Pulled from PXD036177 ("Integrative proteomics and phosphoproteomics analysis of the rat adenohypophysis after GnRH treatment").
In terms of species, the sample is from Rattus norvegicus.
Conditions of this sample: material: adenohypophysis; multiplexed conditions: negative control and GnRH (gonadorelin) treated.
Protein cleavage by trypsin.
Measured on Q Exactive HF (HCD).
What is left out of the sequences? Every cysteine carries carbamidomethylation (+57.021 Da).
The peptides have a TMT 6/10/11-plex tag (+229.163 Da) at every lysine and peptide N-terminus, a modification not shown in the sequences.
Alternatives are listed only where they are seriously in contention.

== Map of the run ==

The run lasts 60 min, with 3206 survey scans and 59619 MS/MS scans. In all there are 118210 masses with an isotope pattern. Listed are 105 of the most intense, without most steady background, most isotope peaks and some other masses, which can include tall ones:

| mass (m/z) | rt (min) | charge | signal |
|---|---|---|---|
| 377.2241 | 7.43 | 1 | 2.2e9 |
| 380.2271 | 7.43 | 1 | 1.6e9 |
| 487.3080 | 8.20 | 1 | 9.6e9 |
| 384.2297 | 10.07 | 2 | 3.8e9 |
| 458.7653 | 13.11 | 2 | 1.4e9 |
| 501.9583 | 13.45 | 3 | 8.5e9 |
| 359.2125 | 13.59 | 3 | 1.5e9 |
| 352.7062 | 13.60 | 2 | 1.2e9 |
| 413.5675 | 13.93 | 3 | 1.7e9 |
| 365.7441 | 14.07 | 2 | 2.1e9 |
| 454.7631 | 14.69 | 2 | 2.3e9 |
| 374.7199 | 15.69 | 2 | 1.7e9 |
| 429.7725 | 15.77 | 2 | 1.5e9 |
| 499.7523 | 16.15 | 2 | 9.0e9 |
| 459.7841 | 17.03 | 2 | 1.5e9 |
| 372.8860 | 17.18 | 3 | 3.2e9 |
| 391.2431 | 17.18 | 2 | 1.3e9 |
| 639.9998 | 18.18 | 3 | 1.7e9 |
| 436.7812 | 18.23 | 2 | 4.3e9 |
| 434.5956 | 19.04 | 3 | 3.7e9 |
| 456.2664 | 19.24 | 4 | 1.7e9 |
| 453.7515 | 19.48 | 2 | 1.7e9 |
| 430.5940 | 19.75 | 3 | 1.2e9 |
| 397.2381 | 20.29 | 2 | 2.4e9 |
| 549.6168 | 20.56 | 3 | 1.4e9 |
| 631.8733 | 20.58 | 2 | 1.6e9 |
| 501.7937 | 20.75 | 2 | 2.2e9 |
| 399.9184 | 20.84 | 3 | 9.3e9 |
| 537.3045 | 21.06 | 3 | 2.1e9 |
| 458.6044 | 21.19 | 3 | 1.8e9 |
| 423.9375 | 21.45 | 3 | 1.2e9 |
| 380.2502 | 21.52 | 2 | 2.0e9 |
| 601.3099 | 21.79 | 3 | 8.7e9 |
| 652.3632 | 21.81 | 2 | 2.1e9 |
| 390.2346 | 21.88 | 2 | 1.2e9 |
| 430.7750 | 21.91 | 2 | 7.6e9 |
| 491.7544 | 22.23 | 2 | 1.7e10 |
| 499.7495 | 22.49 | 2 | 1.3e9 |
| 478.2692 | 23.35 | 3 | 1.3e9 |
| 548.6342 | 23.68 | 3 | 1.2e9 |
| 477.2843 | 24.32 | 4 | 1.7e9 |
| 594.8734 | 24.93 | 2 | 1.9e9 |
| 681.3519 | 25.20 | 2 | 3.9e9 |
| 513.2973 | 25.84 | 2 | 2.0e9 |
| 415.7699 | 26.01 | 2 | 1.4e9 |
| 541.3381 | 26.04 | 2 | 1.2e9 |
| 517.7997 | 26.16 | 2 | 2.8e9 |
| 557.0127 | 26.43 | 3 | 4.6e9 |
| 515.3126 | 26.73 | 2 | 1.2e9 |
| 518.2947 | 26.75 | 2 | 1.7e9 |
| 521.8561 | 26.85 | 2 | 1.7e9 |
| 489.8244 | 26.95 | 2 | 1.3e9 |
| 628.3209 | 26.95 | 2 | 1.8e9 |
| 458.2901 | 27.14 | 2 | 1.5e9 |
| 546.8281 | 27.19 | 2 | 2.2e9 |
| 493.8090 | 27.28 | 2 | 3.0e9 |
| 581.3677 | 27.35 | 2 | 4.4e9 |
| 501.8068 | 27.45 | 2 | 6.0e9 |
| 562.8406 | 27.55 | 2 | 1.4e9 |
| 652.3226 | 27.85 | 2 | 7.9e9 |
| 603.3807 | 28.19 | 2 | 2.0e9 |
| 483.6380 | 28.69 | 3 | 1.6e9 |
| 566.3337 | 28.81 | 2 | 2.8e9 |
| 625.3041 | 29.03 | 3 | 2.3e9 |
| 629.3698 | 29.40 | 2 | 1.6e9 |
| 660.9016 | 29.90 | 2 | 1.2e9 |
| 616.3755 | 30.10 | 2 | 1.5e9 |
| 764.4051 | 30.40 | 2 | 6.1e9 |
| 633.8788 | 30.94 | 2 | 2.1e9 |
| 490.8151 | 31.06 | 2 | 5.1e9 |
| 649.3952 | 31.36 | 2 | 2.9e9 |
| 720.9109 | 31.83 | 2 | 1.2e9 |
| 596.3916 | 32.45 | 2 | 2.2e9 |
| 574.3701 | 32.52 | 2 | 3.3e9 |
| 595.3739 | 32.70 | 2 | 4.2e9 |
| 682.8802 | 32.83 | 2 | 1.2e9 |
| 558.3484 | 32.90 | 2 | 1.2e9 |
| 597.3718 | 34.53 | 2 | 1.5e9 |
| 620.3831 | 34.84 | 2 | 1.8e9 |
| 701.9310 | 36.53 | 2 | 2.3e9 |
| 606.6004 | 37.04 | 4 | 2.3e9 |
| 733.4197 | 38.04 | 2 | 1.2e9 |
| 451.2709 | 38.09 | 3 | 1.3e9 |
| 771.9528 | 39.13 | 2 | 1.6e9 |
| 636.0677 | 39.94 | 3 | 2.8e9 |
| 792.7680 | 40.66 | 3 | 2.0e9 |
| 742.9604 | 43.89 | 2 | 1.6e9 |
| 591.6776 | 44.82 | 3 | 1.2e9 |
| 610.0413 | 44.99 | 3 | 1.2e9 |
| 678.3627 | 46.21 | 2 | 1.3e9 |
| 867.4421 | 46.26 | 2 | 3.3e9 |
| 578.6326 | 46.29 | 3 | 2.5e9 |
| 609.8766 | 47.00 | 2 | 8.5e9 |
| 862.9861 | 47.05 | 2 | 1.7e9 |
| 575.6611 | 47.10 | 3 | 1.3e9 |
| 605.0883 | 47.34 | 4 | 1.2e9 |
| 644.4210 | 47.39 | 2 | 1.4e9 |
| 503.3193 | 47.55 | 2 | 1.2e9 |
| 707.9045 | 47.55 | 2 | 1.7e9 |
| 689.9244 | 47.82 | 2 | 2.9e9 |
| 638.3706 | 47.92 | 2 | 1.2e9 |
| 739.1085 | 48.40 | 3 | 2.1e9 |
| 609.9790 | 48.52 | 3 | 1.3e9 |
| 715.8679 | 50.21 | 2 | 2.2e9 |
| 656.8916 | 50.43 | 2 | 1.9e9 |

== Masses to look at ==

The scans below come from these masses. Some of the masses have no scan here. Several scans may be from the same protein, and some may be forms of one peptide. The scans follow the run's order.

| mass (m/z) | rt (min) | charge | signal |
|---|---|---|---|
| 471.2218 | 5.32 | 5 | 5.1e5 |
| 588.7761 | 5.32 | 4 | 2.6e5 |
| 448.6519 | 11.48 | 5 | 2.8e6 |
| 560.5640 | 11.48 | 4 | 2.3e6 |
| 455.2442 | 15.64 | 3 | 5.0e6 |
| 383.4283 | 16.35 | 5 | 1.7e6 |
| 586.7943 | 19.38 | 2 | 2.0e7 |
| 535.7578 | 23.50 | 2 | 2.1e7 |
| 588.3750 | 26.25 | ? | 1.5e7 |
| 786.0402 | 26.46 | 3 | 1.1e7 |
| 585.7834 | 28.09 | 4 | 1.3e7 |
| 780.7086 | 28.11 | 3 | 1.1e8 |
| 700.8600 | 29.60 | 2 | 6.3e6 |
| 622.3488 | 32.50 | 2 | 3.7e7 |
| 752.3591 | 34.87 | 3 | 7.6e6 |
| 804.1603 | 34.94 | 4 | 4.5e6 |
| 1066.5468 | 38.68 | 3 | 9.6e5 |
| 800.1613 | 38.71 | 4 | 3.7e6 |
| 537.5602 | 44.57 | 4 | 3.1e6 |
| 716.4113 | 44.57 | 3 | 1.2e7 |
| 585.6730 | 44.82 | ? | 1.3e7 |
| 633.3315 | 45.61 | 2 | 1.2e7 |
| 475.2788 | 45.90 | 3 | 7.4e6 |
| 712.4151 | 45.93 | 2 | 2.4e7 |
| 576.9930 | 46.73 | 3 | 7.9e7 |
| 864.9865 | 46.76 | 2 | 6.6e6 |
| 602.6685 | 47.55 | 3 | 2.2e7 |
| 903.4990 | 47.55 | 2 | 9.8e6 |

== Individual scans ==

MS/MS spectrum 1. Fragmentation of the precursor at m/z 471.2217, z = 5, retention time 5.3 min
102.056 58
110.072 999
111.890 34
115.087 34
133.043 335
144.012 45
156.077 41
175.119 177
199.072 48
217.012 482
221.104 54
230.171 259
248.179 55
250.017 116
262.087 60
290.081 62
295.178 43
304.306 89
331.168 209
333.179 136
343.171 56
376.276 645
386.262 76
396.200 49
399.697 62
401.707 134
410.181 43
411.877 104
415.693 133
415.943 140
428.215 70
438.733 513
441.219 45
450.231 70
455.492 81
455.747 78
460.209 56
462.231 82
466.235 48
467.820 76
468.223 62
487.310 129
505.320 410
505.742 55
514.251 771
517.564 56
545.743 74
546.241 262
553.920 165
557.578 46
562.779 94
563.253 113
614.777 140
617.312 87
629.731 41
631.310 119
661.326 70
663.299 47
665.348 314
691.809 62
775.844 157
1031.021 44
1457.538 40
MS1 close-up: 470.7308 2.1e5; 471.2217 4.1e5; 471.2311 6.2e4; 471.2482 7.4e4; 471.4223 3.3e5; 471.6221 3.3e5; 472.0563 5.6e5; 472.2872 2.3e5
Best candidate: CRDHTAGPHCEHCEK
Chance of being right: 0.99
Other possibilities: none in contention
Source protein: Laminin subunit gamma 3 (Lamc3, A0ABK0LIN4)
Fragment ions:
- 376.276: y1+
- 505.320: y2+
- 665.348: y3+
- 333.179: y3++
- 401.707: y4++
- 466.235: y5++
- 546.241: y6++
- 614.777: y7++
- 410.181: y7+++
- 663.299: y8++
- 691.809: y9++
- 661.326: b3+
- 331.168: b3++
- 399.697: b4++
- 514.251: b7++
- 343.171: b7+++
- 562.779: b8++
- 631.310: b9++
- 775.844: b11++
- 517.564: b11+++
- 563.253: b12+++
- 487.310: y2-H2O+
- 441.219: b5-H2O++
- 505.742: b7-NH3++
- 467.820: p-NH3^5
- 262.087: int. CE-CO
- 290.081: int. CE
- 102.056: imm(E)
- 110.072: imm(H)
- 133.043: imm(C(cam))
- 230.171: tag ion

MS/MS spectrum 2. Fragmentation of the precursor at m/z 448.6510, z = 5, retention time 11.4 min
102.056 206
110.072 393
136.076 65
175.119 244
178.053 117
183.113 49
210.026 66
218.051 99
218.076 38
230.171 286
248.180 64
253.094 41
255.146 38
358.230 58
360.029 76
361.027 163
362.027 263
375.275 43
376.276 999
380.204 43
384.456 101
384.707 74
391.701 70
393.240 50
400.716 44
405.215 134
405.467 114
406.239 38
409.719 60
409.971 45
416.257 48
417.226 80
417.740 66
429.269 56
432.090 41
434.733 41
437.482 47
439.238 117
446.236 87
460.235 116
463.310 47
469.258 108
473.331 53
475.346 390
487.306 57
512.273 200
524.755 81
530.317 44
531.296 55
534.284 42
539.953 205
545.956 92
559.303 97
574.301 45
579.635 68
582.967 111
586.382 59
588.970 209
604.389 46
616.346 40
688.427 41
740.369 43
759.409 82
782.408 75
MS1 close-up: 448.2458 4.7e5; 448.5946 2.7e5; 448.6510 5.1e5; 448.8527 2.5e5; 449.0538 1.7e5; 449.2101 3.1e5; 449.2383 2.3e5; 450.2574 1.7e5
Best candidate: QATHDHEKETEVK
Chance of being right: 0.99
Other possibilities: none in contention
Source protein: High mobility group protein 20A (Hmg20a, A0A8I6ATE6)
Fragment ions:
- 376.276: y1+
- 475.346: y2+
- 604.389: y3+
- 417.740: y5++
- 358.230: b1+
- 429.269: b2+
- 530.317: b3+
- 782.408: b5+
- 391.701: b5++
- 460.235: b6++
- 524.755: b7++
- 469.258: b8+++
- 512.273: b9+++
- 545.956: b10+++
- 588.970: b11+++
- 586.382: y3-H2O+
- 253.094: int. HD
- 487.306: int. EK
- 102.056: imm(E)
- 110.072: imm(H)
- 230.171: tag ion

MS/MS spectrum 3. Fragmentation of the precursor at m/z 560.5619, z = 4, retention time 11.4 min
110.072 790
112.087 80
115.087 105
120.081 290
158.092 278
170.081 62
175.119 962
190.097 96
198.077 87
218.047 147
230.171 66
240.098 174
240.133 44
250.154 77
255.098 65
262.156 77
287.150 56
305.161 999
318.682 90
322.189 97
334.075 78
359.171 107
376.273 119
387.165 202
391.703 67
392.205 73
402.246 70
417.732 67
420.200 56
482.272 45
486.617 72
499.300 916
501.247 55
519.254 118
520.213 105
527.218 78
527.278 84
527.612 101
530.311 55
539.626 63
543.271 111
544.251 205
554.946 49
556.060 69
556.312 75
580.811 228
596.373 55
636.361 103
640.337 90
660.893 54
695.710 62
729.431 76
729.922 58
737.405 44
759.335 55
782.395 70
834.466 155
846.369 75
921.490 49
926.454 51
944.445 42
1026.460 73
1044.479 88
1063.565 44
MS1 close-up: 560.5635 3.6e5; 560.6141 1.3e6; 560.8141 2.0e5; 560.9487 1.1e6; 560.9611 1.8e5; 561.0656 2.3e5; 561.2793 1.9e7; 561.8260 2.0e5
Same neutral mass as scan 2, at another charge and at about the same time. Shared peaks include that scan's b3+, b5+, b5++ and y1+.
Best candidate: QATHDHEKETEVK
Chance of being right: 0.98
Other possibilities: none in contention
Source protein: High mobility group protein 20A (Hmg20a, A0A8I6ATE6)
Fragment ions:
- 376.273: y1+
- 834.466: y5+
- 596.373: y6++
- 660.893: y7++
- 729.431: y8++
- 486.617: y8+++
- 530.311: b3+
- 782.395: b5+
- 391.703: b5++
- 556.060: p-H2O++++
- 556.312: p-NH3++++
- 110.072: imm(H)
- 230.171: tag ion

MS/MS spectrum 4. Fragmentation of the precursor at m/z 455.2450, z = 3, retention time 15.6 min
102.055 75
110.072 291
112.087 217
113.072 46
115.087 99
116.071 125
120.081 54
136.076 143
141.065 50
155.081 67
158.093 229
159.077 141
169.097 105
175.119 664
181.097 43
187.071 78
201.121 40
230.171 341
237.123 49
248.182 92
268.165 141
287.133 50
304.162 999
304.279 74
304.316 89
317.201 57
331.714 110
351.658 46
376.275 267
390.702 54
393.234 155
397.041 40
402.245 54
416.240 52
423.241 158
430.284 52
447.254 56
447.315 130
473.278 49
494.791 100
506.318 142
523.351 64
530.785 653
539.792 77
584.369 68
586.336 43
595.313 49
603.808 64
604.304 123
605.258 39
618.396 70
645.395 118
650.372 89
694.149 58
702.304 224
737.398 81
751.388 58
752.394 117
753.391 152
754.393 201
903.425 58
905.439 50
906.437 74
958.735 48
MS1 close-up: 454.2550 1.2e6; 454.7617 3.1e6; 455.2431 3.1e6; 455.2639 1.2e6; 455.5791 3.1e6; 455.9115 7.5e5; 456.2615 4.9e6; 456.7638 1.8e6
Best candidate: YLRPGEDER
Chance of being right: 0.99
Other possibilities: none in contention
Source protein: Laminin subunit gamma 3 (Lamc3, A0ABK0LIN4)
Fragment ions:
- 175.119: y1+
- 304.162: y2+
- 605.258: y5+
- 702.304: y6+
- 351.658: y6++
- 393.234: b1+
- 506.318: b2+
- 331.714: b3++
- 473.278: b6++
- 530.785: b7++
- 595.313: b8++
- 158.093: y1-NH3+
- 287.133: y2-NH3+
- 645.395: b3-NH3+
- 155.081: int. PG
- 159.077: int. GE-CO
- 187.071: int. GE
- 102.055: imm(E)
- 112.087: imm(R-NH3)
- 136.076: imm(Y)
- 230.171: tag ion

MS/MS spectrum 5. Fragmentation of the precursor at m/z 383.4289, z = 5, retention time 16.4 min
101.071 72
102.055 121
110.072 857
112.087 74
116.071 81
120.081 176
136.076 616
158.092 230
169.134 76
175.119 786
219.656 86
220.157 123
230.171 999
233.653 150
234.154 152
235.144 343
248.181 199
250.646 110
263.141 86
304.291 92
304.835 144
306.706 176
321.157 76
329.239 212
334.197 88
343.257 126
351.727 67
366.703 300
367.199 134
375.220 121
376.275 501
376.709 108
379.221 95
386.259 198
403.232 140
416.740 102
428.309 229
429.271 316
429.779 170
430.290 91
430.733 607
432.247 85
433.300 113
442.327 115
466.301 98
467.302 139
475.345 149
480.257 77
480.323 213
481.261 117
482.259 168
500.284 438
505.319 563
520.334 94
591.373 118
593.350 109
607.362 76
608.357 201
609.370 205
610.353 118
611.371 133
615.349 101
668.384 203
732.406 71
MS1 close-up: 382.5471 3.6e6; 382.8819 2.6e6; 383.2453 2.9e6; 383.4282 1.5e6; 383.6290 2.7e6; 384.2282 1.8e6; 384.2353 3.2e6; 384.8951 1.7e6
Best candidate: IHHDQPVKPLDR
Chance of being right: 0.99
Other possibilities: none in contention
Source protein: UDP-glucuronosyltransferase (Ugt2b34, D4A132) (or a close relative)
Fragment ions:
- 175.119: y1+
- 403.232: y3+
- 500.284: y4+
- 250.646: y4++
- 429.271: y5++
- 591.373: y8++
- 343.257: b1+
- 732.406: b4+
- 366.703: b4++
- 430.733: b5++
- 158.092: y1-NH3+
- 101.071: imm(Q)
- 110.072: imm(H)
- 112.087: imm(R-NH3)
- 230.171: tag ion

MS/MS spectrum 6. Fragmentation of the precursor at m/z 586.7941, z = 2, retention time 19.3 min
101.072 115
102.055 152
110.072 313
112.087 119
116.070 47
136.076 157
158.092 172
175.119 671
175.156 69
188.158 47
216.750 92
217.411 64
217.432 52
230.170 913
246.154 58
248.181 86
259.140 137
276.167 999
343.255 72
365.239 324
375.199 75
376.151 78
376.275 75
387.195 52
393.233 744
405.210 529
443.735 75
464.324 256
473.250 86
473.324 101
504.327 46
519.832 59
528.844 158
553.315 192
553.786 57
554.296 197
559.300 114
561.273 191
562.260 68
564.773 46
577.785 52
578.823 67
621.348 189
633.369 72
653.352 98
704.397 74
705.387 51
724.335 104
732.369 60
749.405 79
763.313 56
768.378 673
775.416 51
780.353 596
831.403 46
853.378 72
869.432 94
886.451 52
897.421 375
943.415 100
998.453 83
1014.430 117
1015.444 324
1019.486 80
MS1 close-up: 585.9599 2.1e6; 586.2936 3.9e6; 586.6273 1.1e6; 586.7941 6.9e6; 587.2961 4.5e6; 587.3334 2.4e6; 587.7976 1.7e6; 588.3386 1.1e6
Best candidate: YPYDETR
Chance of being right: 0.95
Other possibilities: none in contention
Source protein: Carboxypeptidase E (Cpe, P15087)
Fragment ions:
- 175.119: y1+
- 276.167: y2+
- 405.210: y3+
- 780.353: y6+
- 393.233: b1+
- 653.352: b3+
- 768.378: b4+
- 897.421: b5+
- 158.092: y1-NH3+
- 259.140: y2-NH3+
- 387.195: y3-H2O+
- 365.239: a1+
- 577.785: p-H2O++
- 376.151: int. PYD
- 102.055: imm(E)
- 112.087: imm(R-NH3)
- 136.076: imm(Y)
- 230.170: tag ion

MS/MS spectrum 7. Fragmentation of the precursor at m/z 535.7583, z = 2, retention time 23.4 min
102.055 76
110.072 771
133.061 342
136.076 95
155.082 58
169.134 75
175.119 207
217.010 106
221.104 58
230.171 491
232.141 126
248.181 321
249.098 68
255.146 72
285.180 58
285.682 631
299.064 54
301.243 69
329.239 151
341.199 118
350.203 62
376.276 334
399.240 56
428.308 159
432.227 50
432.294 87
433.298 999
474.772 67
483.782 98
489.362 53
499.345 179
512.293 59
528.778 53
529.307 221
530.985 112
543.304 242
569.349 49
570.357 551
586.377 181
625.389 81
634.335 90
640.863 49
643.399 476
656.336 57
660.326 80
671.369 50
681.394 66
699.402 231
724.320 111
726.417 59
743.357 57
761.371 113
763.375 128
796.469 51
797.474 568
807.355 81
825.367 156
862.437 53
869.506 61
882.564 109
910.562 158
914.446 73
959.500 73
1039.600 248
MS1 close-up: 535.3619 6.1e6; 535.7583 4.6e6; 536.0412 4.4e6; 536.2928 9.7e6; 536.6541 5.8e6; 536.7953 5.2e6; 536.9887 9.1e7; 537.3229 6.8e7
Best candidate: M(ox)MSETLN
Chance of being right: 0.25
Other possibilities: MM(ox)SETLN 0.10
Too few site-determining ions to place the modification firmly.
Source protein: Carboxypeptidase E (Cpe, P15087), if the peptide is right
Fragment ions (best match):
- 133.061: y1+
- 724.320: b4+
- 825.367: b5+
- 660.326: b4-CH4SO+
- 761.371: b5-CH4SO+
- 807.355: b5-H2O+
- 102.055: imm(E)
- 230.171: tag ion

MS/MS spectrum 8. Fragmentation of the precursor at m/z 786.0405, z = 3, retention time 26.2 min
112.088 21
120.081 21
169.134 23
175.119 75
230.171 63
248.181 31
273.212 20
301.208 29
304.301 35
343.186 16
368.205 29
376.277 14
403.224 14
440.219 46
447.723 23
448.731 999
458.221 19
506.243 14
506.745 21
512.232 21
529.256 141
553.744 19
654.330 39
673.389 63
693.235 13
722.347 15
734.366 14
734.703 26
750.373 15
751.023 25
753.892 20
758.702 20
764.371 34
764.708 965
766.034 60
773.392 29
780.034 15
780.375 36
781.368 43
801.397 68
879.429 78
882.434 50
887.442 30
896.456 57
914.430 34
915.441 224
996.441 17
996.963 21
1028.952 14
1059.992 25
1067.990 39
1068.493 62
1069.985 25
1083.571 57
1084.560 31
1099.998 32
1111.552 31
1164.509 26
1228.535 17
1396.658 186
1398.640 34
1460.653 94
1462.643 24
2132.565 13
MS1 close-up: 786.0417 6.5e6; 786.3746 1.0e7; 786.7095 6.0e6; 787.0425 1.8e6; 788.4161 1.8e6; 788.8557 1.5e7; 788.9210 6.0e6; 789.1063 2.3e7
Best candidate: no confident match

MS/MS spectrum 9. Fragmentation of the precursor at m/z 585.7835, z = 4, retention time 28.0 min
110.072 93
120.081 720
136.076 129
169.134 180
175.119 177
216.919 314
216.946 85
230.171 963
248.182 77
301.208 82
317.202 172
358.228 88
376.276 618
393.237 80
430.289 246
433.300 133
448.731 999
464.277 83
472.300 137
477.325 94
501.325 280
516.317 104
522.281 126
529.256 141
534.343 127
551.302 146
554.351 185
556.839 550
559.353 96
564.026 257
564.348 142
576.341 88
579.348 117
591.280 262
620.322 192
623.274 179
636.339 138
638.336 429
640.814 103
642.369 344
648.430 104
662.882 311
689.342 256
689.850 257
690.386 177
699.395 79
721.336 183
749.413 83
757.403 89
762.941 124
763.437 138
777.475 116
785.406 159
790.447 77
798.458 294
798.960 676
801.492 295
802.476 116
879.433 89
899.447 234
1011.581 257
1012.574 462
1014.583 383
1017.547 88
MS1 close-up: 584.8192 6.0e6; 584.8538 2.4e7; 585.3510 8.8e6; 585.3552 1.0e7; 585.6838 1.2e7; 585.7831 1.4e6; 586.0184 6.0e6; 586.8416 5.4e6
Best candidate: AYSSFNPVM(ox)SDPNRPPCR
Chance of being right: 0.99
Other possibilities: none in contention
Source protein: Carboxypeptidase E (Cpe, P15087)
Fragment ions:
- 175.119: y1+
- 529.256: y4+
- 448.731: y7++
- 623.274: y10++
- 721.336: y12++
- 301.208: b1+
- 551.302: b3+
- 638.336: b4+
- 785.406: b5+
- 899.447: b6+
- 879.433: y7-NH3+
- 591.280: y10-CH4SO++
- 689.342: y12-CH4SO++
- 620.322: b4-H2O+
- 120.081: imm(F)
- 136.076: imm(Y)
- 230.171: tag ion
- 689.850: y12-CH4SO++ isotope

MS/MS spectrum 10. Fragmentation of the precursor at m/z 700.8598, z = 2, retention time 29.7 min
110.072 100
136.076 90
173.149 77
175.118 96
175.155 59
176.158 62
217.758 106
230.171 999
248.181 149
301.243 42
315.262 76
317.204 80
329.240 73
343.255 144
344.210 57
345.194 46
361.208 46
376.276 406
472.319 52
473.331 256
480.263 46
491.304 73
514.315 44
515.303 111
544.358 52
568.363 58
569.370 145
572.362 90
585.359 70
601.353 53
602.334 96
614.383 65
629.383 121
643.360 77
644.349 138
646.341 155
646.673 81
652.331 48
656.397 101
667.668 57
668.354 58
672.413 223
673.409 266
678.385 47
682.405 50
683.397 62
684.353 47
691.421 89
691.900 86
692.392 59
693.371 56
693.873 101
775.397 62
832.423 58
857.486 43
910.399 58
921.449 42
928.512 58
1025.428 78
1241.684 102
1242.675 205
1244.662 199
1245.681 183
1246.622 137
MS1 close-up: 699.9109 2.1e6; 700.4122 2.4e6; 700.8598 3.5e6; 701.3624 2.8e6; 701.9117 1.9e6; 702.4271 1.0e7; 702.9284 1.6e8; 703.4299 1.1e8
Best candidate: SYWEDN(deam)K
Chance of being right: 0.40
Other possibilities: none in contention
Source protein: Carboxypeptidase E (Cpe, P15087), if the peptide is right
Fragment ions:
- 376.276: y1+
- 491.304: y2+
- 921.449: y5+
- 317.204: b1+
- 480.263: b2+
- 910.399: b5+
- 1025.428: b6+
- 136.076: imm(Y)
- 230.171: tag ion

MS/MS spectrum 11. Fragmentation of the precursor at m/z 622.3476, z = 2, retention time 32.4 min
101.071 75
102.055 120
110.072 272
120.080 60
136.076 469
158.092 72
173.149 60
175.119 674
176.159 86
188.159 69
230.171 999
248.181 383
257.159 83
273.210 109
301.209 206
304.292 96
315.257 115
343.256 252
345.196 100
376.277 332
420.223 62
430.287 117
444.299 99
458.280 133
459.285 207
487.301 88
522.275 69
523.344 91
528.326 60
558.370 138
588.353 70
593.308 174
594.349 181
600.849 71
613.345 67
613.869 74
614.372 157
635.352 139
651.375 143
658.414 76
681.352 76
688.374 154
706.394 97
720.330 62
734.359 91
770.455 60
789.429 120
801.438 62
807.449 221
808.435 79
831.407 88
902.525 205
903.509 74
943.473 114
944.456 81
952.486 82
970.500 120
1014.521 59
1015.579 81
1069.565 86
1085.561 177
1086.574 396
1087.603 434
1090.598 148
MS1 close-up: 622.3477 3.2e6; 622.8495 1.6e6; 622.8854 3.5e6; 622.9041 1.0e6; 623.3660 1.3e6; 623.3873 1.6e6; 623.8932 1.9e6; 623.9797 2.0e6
Best candidate: AYEITYVR
Chance of being right: 0.99
Other possibilities: none in contention
Source protein: Laminin subunit gamma 3 (Lamc3, A0ABK0LIN4)
Fragment ions:
- 175.119: y1+
- 651.375: y5+
- 943.473: y7+
- 301.209: b1+
- 593.308: b3+
- 706.394: b4+
- 807.449: b5+
- 970.500: b6+
- 1069.565: b7+
- 158.092: y1-NH3+
- 257.159: y2-NH3+
- 420.223: y3-NH3+
- 688.374: b4-H2O+
- 789.429: b5-H2O+
- 952.486: b6-H2O+
- 273.210: a1+
- 613.345: p-H2O++
- 102.055: imm(E)
- 136.076: imm(Y)

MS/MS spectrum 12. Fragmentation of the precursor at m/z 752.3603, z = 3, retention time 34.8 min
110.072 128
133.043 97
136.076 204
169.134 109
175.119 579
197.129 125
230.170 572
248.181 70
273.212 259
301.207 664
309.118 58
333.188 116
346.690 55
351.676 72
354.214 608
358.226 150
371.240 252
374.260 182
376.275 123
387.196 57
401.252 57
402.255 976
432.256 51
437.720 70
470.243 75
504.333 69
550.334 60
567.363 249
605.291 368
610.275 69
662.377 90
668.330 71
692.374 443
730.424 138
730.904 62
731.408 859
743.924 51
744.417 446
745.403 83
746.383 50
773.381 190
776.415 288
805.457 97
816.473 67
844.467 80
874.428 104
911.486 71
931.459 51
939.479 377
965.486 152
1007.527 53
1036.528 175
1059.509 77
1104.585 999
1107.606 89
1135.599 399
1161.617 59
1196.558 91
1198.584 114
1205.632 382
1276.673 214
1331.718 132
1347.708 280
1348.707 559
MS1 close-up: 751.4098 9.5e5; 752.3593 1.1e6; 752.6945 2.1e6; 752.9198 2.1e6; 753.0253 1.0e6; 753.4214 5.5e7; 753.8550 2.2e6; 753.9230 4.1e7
Best candidate: TCNPATGQCACLPYVTGR
Chance of being right: 0.99
Other possibilities: none in contention
Source protein: Laminin subunit gamma 3 (Lamc3, A0ABK0LIN4)
Fragment ions:
- 175.119: y1+
- 333.188: y3+
- 432.256: y4+
- 692.374: y6+
- 346.690: y6++
- 805.457: y7+
- 965.486: y8+
- 1036.528: y9+
- 1196.558: y10+
- 605.291: b3+
- 773.381: b5+
- 874.428: b6+
- 931.459: b7+
- 1059.509: b8+
- 133.043: imm(C(cam))
- 136.076: imm(Y)
- 230.170: tag ion

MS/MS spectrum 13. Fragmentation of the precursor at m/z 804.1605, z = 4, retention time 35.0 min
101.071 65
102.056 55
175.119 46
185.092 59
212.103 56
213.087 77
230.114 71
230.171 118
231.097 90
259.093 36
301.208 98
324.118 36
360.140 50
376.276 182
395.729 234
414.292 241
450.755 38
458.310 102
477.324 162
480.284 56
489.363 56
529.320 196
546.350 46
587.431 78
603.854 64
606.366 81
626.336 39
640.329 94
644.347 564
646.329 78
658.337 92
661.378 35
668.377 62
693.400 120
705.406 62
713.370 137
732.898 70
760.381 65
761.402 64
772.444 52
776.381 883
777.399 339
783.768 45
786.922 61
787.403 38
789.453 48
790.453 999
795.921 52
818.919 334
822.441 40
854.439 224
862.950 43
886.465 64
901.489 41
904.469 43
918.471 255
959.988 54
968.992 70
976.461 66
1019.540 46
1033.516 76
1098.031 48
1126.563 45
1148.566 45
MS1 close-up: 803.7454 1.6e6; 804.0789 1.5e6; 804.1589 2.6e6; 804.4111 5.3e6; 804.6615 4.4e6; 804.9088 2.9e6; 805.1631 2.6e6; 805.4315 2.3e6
Best candidate: KPFM(ox)LDEEGDAQTEETQPSETK
Chance of being right: 0.99
Other possibilities: none in contention
Source protein: Eukaryotic translation initiation factor 2 subunit 2 (Eif2s2, A6KI11)
Fragment ions:
- 376.276: y1+
- 477.324: y2+
- 606.366: y3+
- 693.400: y4+
- 790.453: y5+
- 395.729: y5++
- 587.431: b1+
- 603.854: b6++
- 668.377: b7++
- 732.898: b8++
- 761.402: b9++
- 818.919: b10++
- 854.439: b11++
- 918.471: b12++
- 968.992: b13++
- 1033.516: b14++
- 1098.031: b15++
- 1148.566: b16++
- 772.444: y5-H2O+
- 901.489: y6-NH3+
- 450.755: y6-H2O++
- 959.988: b13-H2O++
- 185.092: int. PS
- 212.103: int. QT-H2O
- 213.087: int. TE-H2O
- 230.114: int. QT
- 231.097: int. TE
- 259.093: int. EE
- 360.140: int. TEE
- 101.071: imm(Q)
- 102.056: imm(E)
- 230.171: tag ion

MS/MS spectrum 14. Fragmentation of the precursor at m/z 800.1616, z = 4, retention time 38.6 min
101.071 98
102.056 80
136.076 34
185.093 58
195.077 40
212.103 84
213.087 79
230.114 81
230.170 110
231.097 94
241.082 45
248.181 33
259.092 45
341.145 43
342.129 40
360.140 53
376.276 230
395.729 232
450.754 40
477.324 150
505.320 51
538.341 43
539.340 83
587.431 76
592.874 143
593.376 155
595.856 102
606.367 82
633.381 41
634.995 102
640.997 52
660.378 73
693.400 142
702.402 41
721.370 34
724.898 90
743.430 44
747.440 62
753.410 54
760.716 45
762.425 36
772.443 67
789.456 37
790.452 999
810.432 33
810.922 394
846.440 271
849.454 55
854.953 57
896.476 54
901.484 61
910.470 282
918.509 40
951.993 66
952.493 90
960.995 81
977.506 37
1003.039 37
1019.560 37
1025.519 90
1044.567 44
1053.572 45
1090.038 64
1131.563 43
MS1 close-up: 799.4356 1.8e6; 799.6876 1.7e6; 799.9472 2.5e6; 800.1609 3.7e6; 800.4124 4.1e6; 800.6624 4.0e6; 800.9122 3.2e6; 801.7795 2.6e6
Against scan 13, this peptide measures about 16.00 Da lighter. Recurring here: scan 13's b1+, y1+, y2+, y3+, y4+, y5+ and y5++. Moved by the same mass, divided by the ion's charge: scan 13's b6++ to 595.856, b7++ to 660.378, b8++ to 724.898, b9++ to 753.410, b10++ to 810.922.
Best candidate: KPFMLDEEGDAQTEETQPSETK
Chance of being right: 0.99
Other possibilities: none in contention
Source protein: Eukaryotic translation initiation factor 2 subunit 2 (Eif2s2, A6KI11)
Fragment ions:
- 376.276: y1+
- 477.324: y2+
- 606.367: y3+
- 693.400: y4+
- 790.452: y5+
- 395.729: y5++
- 918.509: y6+
- 1019.560: y7+
- 587.431: b1+
- 538.341: b5++
- 595.856: b6++
- 660.378: b7++
- 724.898: b8++
- 753.410: b9++
- 810.922: b10++
- 846.440: b11++
- 910.470: b12++
- 960.995: b13++
- 1025.519: b14++
- 1090.038: b15++
- 772.443: y5-H2O+
- 901.484: y6-NH3+
- 450.754: y6-H2O++
- 951.993: b13-H2O++
- 185.093: int. PS
- 212.103: int. QT-H2O
- 213.087: int. TE-H2O
- 230.114: int. QT
- 231.097: int. TE
- 241.082: int. EE-H2O
- 259.092: int. EE
- 342.129: int. TEE-H2O
- 360.140: int. TEE
- 101.071: imm(Q)
- 102.056: imm(E)
- 230.170: tag ion
- 952.493: b13-H2O++ isotope
Probably mixed in: ILGENAKPNYGCQVTIQSEQEK (4+, m/z 799.19): y2+ 505.320, y3+ 633.381, y4+ 762.425, y5+ 849.454, y6+ 977.506

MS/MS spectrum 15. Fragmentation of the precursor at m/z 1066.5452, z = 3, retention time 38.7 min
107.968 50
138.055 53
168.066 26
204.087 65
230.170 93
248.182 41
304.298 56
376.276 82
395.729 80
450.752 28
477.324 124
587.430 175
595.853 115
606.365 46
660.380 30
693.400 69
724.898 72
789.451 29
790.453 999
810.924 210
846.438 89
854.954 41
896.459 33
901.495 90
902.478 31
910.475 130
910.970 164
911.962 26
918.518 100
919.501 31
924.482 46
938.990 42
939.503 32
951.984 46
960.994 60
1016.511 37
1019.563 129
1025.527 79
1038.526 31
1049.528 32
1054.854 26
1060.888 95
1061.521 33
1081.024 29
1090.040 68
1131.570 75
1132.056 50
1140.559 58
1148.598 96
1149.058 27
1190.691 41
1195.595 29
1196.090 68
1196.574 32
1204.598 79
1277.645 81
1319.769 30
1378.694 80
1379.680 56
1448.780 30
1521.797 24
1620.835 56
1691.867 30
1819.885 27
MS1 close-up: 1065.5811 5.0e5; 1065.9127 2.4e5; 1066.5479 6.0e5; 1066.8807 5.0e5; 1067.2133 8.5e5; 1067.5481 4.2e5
The same neutral mass as scan 14, in a different charge state and at about the same time. Shared peaks include that scan's y1+, y2+, y3+, y4+, y5+, y5++, y6+ and y7+.
Best candidate: KPFMLDEEGDAQTEETQPSETK
Chance of being right: 0.99
Other possibilities: none in contention
Source protein: Eukaryotic translation initiation factor 2 subunit 2 (Eif2s2, A6KI11)
Fragment ions:
- 376.276: y1+
- 477.324: y2+
- 606.365: y3+
- 693.400: y4+
- 790.453: y5+
- 395.729: y5++
- 918.518: y6+
- 1019.563: y7+
- 1148.598: y8+
- 1277.645: y9+
- 1378.694: y10+
- 587.430: b1+
- 1190.691: b6+
- 595.853: b6++
- 1319.769: b7+
- 660.380: b7++
- 1448.780: b8+
- 724.898: b8++
- 1620.835: b10+
- 810.924: b10++
- 1691.867: b11+
- 846.438: b11++
- 910.475: b12++
- 960.994: b13++
- 1025.527: b14++
- 1090.040: b15++
- 1140.559: b16++
- 1204.598: b17++
- 901.495: y6-NH3+
- 450.752: y6-H2O++
- 1131.570: y8-NH3+
- 951.984: b13-H2O++
- 1016.511: b14-H2O++
- 1081.024: b15-H2O++
- 1132.056: b16-NH3++
- 1195.595: b17-H2O++
- 1196.090: b17-NH3++
- 1060.888: p-NH3+++
- 230.170: tag ion
- 910.970: b12++ isotope

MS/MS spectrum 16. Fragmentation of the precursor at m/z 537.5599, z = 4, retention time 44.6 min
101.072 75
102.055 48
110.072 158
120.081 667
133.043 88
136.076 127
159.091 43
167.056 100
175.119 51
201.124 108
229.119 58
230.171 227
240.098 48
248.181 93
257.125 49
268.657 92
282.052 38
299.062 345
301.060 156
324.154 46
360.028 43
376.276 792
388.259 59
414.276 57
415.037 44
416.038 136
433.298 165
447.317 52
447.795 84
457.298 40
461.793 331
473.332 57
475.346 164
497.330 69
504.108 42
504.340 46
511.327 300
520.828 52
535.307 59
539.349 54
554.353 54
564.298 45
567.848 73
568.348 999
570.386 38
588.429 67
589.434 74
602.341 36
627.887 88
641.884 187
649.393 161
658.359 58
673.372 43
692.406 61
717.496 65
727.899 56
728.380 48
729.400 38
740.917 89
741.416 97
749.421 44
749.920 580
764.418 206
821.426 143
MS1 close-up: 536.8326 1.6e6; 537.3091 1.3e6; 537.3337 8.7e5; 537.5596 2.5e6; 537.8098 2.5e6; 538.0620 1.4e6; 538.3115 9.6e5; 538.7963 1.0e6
Best candidate: KTSFVNFTDICK
Chance of being right: 0.99
Other possibilities: none in contention
Source protein: Eukaryotic translation initiation factor 2 subunit 2 (Eif2s2, A6KI11)
Fragment ions:
- 376.276: y1+
- 268.657: y2++
- 649.393: y3+
- 764.418: y4+
- 388.259: b3++
- 461.793: b4++
- 511.327: b5++
- 568.348: b6++
- 641.884: b7++
- 692.406: b8++
- 749.920: b9++
- 740.917: b9-H2O++
- 201.124: int. DI-CO
- 229.119: int. DI
- 120.081: imm(F)
- 133.043: imm(C(cam))
- 230.171: tag ion
- 741.416: b9-H2O++ isotope

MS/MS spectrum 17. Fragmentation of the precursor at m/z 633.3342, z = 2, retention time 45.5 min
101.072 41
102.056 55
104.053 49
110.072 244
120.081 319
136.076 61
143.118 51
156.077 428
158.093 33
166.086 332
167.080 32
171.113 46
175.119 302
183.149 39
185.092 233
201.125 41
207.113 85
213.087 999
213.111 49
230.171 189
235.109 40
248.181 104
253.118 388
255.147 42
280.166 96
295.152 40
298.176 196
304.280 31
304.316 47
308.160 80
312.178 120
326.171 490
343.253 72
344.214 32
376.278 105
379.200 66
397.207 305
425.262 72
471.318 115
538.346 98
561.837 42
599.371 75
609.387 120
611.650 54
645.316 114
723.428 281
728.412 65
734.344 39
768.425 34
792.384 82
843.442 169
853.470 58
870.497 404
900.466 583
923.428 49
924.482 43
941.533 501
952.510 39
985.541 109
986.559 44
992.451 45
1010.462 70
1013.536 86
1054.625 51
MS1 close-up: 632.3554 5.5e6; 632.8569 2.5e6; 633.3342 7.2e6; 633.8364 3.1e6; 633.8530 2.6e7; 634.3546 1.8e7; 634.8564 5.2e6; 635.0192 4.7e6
Best candidate: LQQEDGISF
Chance of being right: 0.99
Other possibilities: none in contention
Source protein: Carboxypeptidase E (Cpe, P15087)
Fragment ions:
- 166.086: y1+
- 253.118: y2+
- 923.428: y8+
- 343.253: b1+
- 471.318: b2+
- 599.371: b3+
- 728.412: b4+
- 843.442: b5+
- 900.466: b6+
- 1013.536: b7+
- 235.109: y2-H2O+
- 101.072: imm(Q)
- 102.056: imm(E)
- 120.081: imm(F)
- 230.171: tag ion

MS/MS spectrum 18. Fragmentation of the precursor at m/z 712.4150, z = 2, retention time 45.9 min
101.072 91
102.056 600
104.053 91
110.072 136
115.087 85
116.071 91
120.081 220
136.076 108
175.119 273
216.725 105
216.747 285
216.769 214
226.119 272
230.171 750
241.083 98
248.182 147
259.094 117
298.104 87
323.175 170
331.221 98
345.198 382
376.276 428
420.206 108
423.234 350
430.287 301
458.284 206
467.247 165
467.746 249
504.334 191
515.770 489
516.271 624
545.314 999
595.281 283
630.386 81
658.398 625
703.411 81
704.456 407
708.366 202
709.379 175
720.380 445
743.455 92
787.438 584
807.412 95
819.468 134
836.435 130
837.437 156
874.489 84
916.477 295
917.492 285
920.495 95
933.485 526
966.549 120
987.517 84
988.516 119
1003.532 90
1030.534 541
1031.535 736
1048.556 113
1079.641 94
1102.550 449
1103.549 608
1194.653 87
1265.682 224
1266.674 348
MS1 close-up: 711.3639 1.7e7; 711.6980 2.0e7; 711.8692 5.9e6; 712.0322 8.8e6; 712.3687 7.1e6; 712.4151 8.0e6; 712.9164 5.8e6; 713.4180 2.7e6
Best candidate: DIFDSLQK
Chance of being right: 0.99
Other possibilities: none in contention
Source protein: Exopolyphosphatase PRUNE1 (Prune1, Q6AYG3)
Fragment ions:
- 376.276: y1+
- 504.334: y2+
- 704.456: y4+
- 966.549: y6+
- 1079.641: y7+
- 345.198: b1+
- 458.284: b2+
- 720.380: b4+
- 807.412: b5+
- 920.495: b6+
- 1048.556: b7+
- 1030.534: b7-H2O+
- 1031.535: b7-NH3+
- 430.287: a2+
- 703.411: p-H2O++
- 101.072: imm(Q)
- 120.081: imm(F)
- 230.171: tag ion

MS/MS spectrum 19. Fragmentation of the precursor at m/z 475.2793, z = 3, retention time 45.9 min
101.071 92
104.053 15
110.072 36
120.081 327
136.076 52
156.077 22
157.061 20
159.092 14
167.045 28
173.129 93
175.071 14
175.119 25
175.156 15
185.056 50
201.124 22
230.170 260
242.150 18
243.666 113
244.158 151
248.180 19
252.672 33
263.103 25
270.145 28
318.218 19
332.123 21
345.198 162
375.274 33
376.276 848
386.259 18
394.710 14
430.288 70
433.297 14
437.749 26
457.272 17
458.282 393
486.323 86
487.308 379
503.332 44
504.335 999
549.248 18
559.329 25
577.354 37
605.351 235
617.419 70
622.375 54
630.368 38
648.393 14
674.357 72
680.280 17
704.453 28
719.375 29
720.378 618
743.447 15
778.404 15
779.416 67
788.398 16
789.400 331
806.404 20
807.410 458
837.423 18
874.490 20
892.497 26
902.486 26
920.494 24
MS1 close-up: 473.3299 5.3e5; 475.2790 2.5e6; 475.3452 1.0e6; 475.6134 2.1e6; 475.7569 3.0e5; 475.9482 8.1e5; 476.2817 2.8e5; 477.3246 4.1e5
Same neutral mass as scan 18, in a different charge state and at about the same time. The peaks in common include scan 18's b1+, b2+, b4+, b5+, b6+, y1+, y2+ and y4+.
Best candidate: DIFDSLQK
Chance of being right: 0.99
Other possibilities: none in contention
Source protein: Exopolyphosphatase PRUNE1 (Prune1, Q6AYG3)
Fragment ions:
- 376.276: y1+
- 504.335: y2+
- 252.672: y2++
- 617.419: y3+
- 704.453: y4+
- 345.198: b1+
- 458.282: b2+
- 605.351: b3+
- 720.378: b4+
- 807.410: b5+
- 920.494: b6+
- 486.323: y2-H2O+
- 487.308: y2-NH3+
- 244.158: y2-NH3++
- 789.400: b5-H2O+
- 902.486: b6-H2O+
- 430.288: a2+
- 577.354: a3+
- 779.416: a5+
- 892.497: a6+
- 173.129: int. SL-CO
- 201.124: int. SL
- 242.150: int. LQ
- 263.103: int. FD
- 101.071: imm(Q)
- 120.081: imm(F)
- 230.170: tag ion

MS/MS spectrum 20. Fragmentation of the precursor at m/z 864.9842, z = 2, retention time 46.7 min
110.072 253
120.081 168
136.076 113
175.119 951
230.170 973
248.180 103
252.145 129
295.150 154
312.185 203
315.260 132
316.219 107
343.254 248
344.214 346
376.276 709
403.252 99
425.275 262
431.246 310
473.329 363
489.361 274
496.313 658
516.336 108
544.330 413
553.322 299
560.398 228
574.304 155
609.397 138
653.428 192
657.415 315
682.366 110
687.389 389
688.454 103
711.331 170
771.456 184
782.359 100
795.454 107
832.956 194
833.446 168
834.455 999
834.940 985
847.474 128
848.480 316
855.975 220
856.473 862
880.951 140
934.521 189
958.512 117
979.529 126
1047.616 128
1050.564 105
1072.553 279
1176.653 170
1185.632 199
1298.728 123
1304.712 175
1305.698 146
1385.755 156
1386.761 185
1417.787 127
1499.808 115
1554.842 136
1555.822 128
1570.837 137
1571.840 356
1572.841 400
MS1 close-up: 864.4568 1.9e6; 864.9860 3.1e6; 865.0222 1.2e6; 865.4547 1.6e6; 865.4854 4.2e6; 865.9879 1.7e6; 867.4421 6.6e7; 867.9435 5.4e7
Best candidate: NSLINYLEQIHR
Chance of being right: 0.99
Other possibilities: none in contention
Source protein: Carboxypeptidase E (Cpe, P15087)
Fragment ions:
- 175.119: y1+
- 553.322: y4+
- 682.366: y5+
- 795.454: y6+
- 958.512: y7+
- 1072.553: y8+
- 1185.632: y9+
- 1298.728: y10+
- 1385.755: y11+
- 344.214: b1+
- 431.246: b2+
- 544.330: b3+
- 657.415: b4+
- 771.456: b5+
- 934.521: b6+
- 1047.616: b7+
- 1176.653: b8+
- 1304.712: b9+
- 1417.787: b10+
- 1554.842: b11+
- 295.150: y2-NH3+
- 316.219: a1+
- 403.252: a2+
- 516.336: a3+
- 855.975: p-H2O++
- 856.473: p-NH3++
- 110.072: imm(H)
- 136.076: imm(Y)
- 230.170: tag ion
- 1386.761: y11+ isotope

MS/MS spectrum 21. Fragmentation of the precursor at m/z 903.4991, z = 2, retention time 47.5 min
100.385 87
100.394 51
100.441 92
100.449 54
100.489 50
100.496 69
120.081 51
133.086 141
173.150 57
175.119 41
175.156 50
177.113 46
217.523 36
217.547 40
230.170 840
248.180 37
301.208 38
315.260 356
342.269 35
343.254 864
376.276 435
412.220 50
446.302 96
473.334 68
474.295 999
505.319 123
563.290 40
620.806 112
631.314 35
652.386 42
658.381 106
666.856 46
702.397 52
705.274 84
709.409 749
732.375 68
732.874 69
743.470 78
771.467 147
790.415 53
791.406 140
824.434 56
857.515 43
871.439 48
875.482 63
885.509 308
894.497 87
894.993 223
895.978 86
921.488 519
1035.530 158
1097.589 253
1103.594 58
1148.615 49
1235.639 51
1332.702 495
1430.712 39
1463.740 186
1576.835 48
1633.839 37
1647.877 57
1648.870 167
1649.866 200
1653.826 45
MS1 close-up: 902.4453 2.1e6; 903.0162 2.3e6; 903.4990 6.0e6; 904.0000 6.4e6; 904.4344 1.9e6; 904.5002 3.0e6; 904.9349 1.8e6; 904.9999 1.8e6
Best candidate: IMPSLNPDGFEK
Chance of being right: 0.99
Other possibilities: none in contention
Source protein: Carboxypeptidase E (Cpe, P15087)
Fragment ions:
- 376.276: y1+
- 505.319: y2+
- 652.386: y3+
- 709.409: y4+
- 824.434: y5+
- 921.488: y6+
- 1035.530: y7+
- 1148.615: y8+
- 1235.639: y9+
- 1332.702: y10+
- 666.856: y10++
- 1463.740: y11+
- 732.375: y11++
- 343.254: b1+
- 474.295: b2+
- 658.381: b4+
- 771.467: b5+
- 885.509: b6+
- 1097.589: b8+
- 1430.712: b11+
- 315.260: a1+
- 446.302: a2+
- 743.470: a5+
- 857.515: a6+
- 894.497: p-H2O++
- 894.993: p-NH3++
- 412.220: int. PSLN
- 120.081: imm(F)
- 230.170: tag ion
- 732.874: y11++ isotope

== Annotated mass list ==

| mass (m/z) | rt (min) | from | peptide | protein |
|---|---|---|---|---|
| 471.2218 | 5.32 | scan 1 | CRDHTAGPHCEHCEK | Lamc3 |
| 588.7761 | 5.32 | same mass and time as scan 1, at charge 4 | CRDHTAGPHCEHCEK | Lamc3 |
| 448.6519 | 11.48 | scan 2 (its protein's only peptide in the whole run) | QATHDHEKETEVK | Hmg20a (rests on one peptide) |
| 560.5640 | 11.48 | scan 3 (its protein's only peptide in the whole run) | QATHDHEKETEVK | Hmg20a (rests on one peptide) |
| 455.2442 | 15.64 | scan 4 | YLRPGEDER | Lamc3 |
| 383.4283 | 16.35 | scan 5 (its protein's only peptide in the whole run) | IHHDQPVKPLDR | Ugt2b34 (or a close relative) (rests on one peptide) |
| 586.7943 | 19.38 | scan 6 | YPYDETR | Cpe |
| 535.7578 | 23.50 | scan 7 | M(ox)MSETLN (only a guess) | Cpe, if the peptide is right |
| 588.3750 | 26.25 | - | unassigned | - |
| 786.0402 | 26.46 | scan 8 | unassigned | - |
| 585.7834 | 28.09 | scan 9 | AYSSFNPVM(ox)SDPNRPPCR | Cpe |
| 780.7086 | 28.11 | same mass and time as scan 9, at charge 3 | AYSSFNPVM(ox)SDPNRPPCR | Cpe |
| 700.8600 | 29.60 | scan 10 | SYWEDN(deam)K (only a guess) | Cpe, if the peptide is right |
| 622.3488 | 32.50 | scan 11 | AYEITYVR | Lamc3 |
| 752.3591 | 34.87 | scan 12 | TCNPATGQCACLPYVTGR | Lamc3 |
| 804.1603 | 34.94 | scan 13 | KPFM(ox)LDEEGDAQTEETQPSETK | Eif2s2 |
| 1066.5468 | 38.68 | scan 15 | KPFMLDEEGDAQTEETQPSETK | Eif2s2 |
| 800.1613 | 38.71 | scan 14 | KPFMLDEEGDAQTEETQPSETK | Eif2s2 |
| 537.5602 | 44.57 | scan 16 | KTSFVNFTDICK | Eif2s2 |
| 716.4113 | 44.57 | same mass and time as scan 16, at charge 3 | KTSFVNFTDICK | Eif2s2 |
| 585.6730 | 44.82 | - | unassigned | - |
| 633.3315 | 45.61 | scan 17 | LQQEDGISF | Cpe |
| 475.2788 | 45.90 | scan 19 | DIFDSLQK | Prune1 |
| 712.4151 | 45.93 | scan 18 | DIFDSLQK | Prune1 |
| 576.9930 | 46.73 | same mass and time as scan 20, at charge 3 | NSLINYLEQIHR | Cpe |
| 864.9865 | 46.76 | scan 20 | NSLINYLEQIHR | Cpe |
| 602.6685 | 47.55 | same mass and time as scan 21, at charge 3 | IMPSLNPDGFEK | Cpe |
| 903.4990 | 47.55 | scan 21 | IMPSLNPDGFEK | Cpe |

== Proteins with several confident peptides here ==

- Scans 1, 4, 11 and 12: 4 peptides of Laminin subunit gamma 3 (Lamc3, A0ABK0LIN4). These scans cover residues 187-194, 238-246, 415-429 and 941-958 of its 1637 residues.
- Scans 6, 9, 17, 20 and 21: 5 peptides of Carboxypeptidase E (Cpe, P15087). These scans cover residues 43-51, 153-164, 256-262, 284-301 and 363-374 of its 476 residues. Scans 7 and 10 may belong here too.
- Scans 13, 14, 15 and 16: 2 peptides of Eukaryotic translation initiation factor 2 subunit 2 (Eif2s2, A6KI11). These scans cover residues 21-42 and 216-227 of its 333 residues.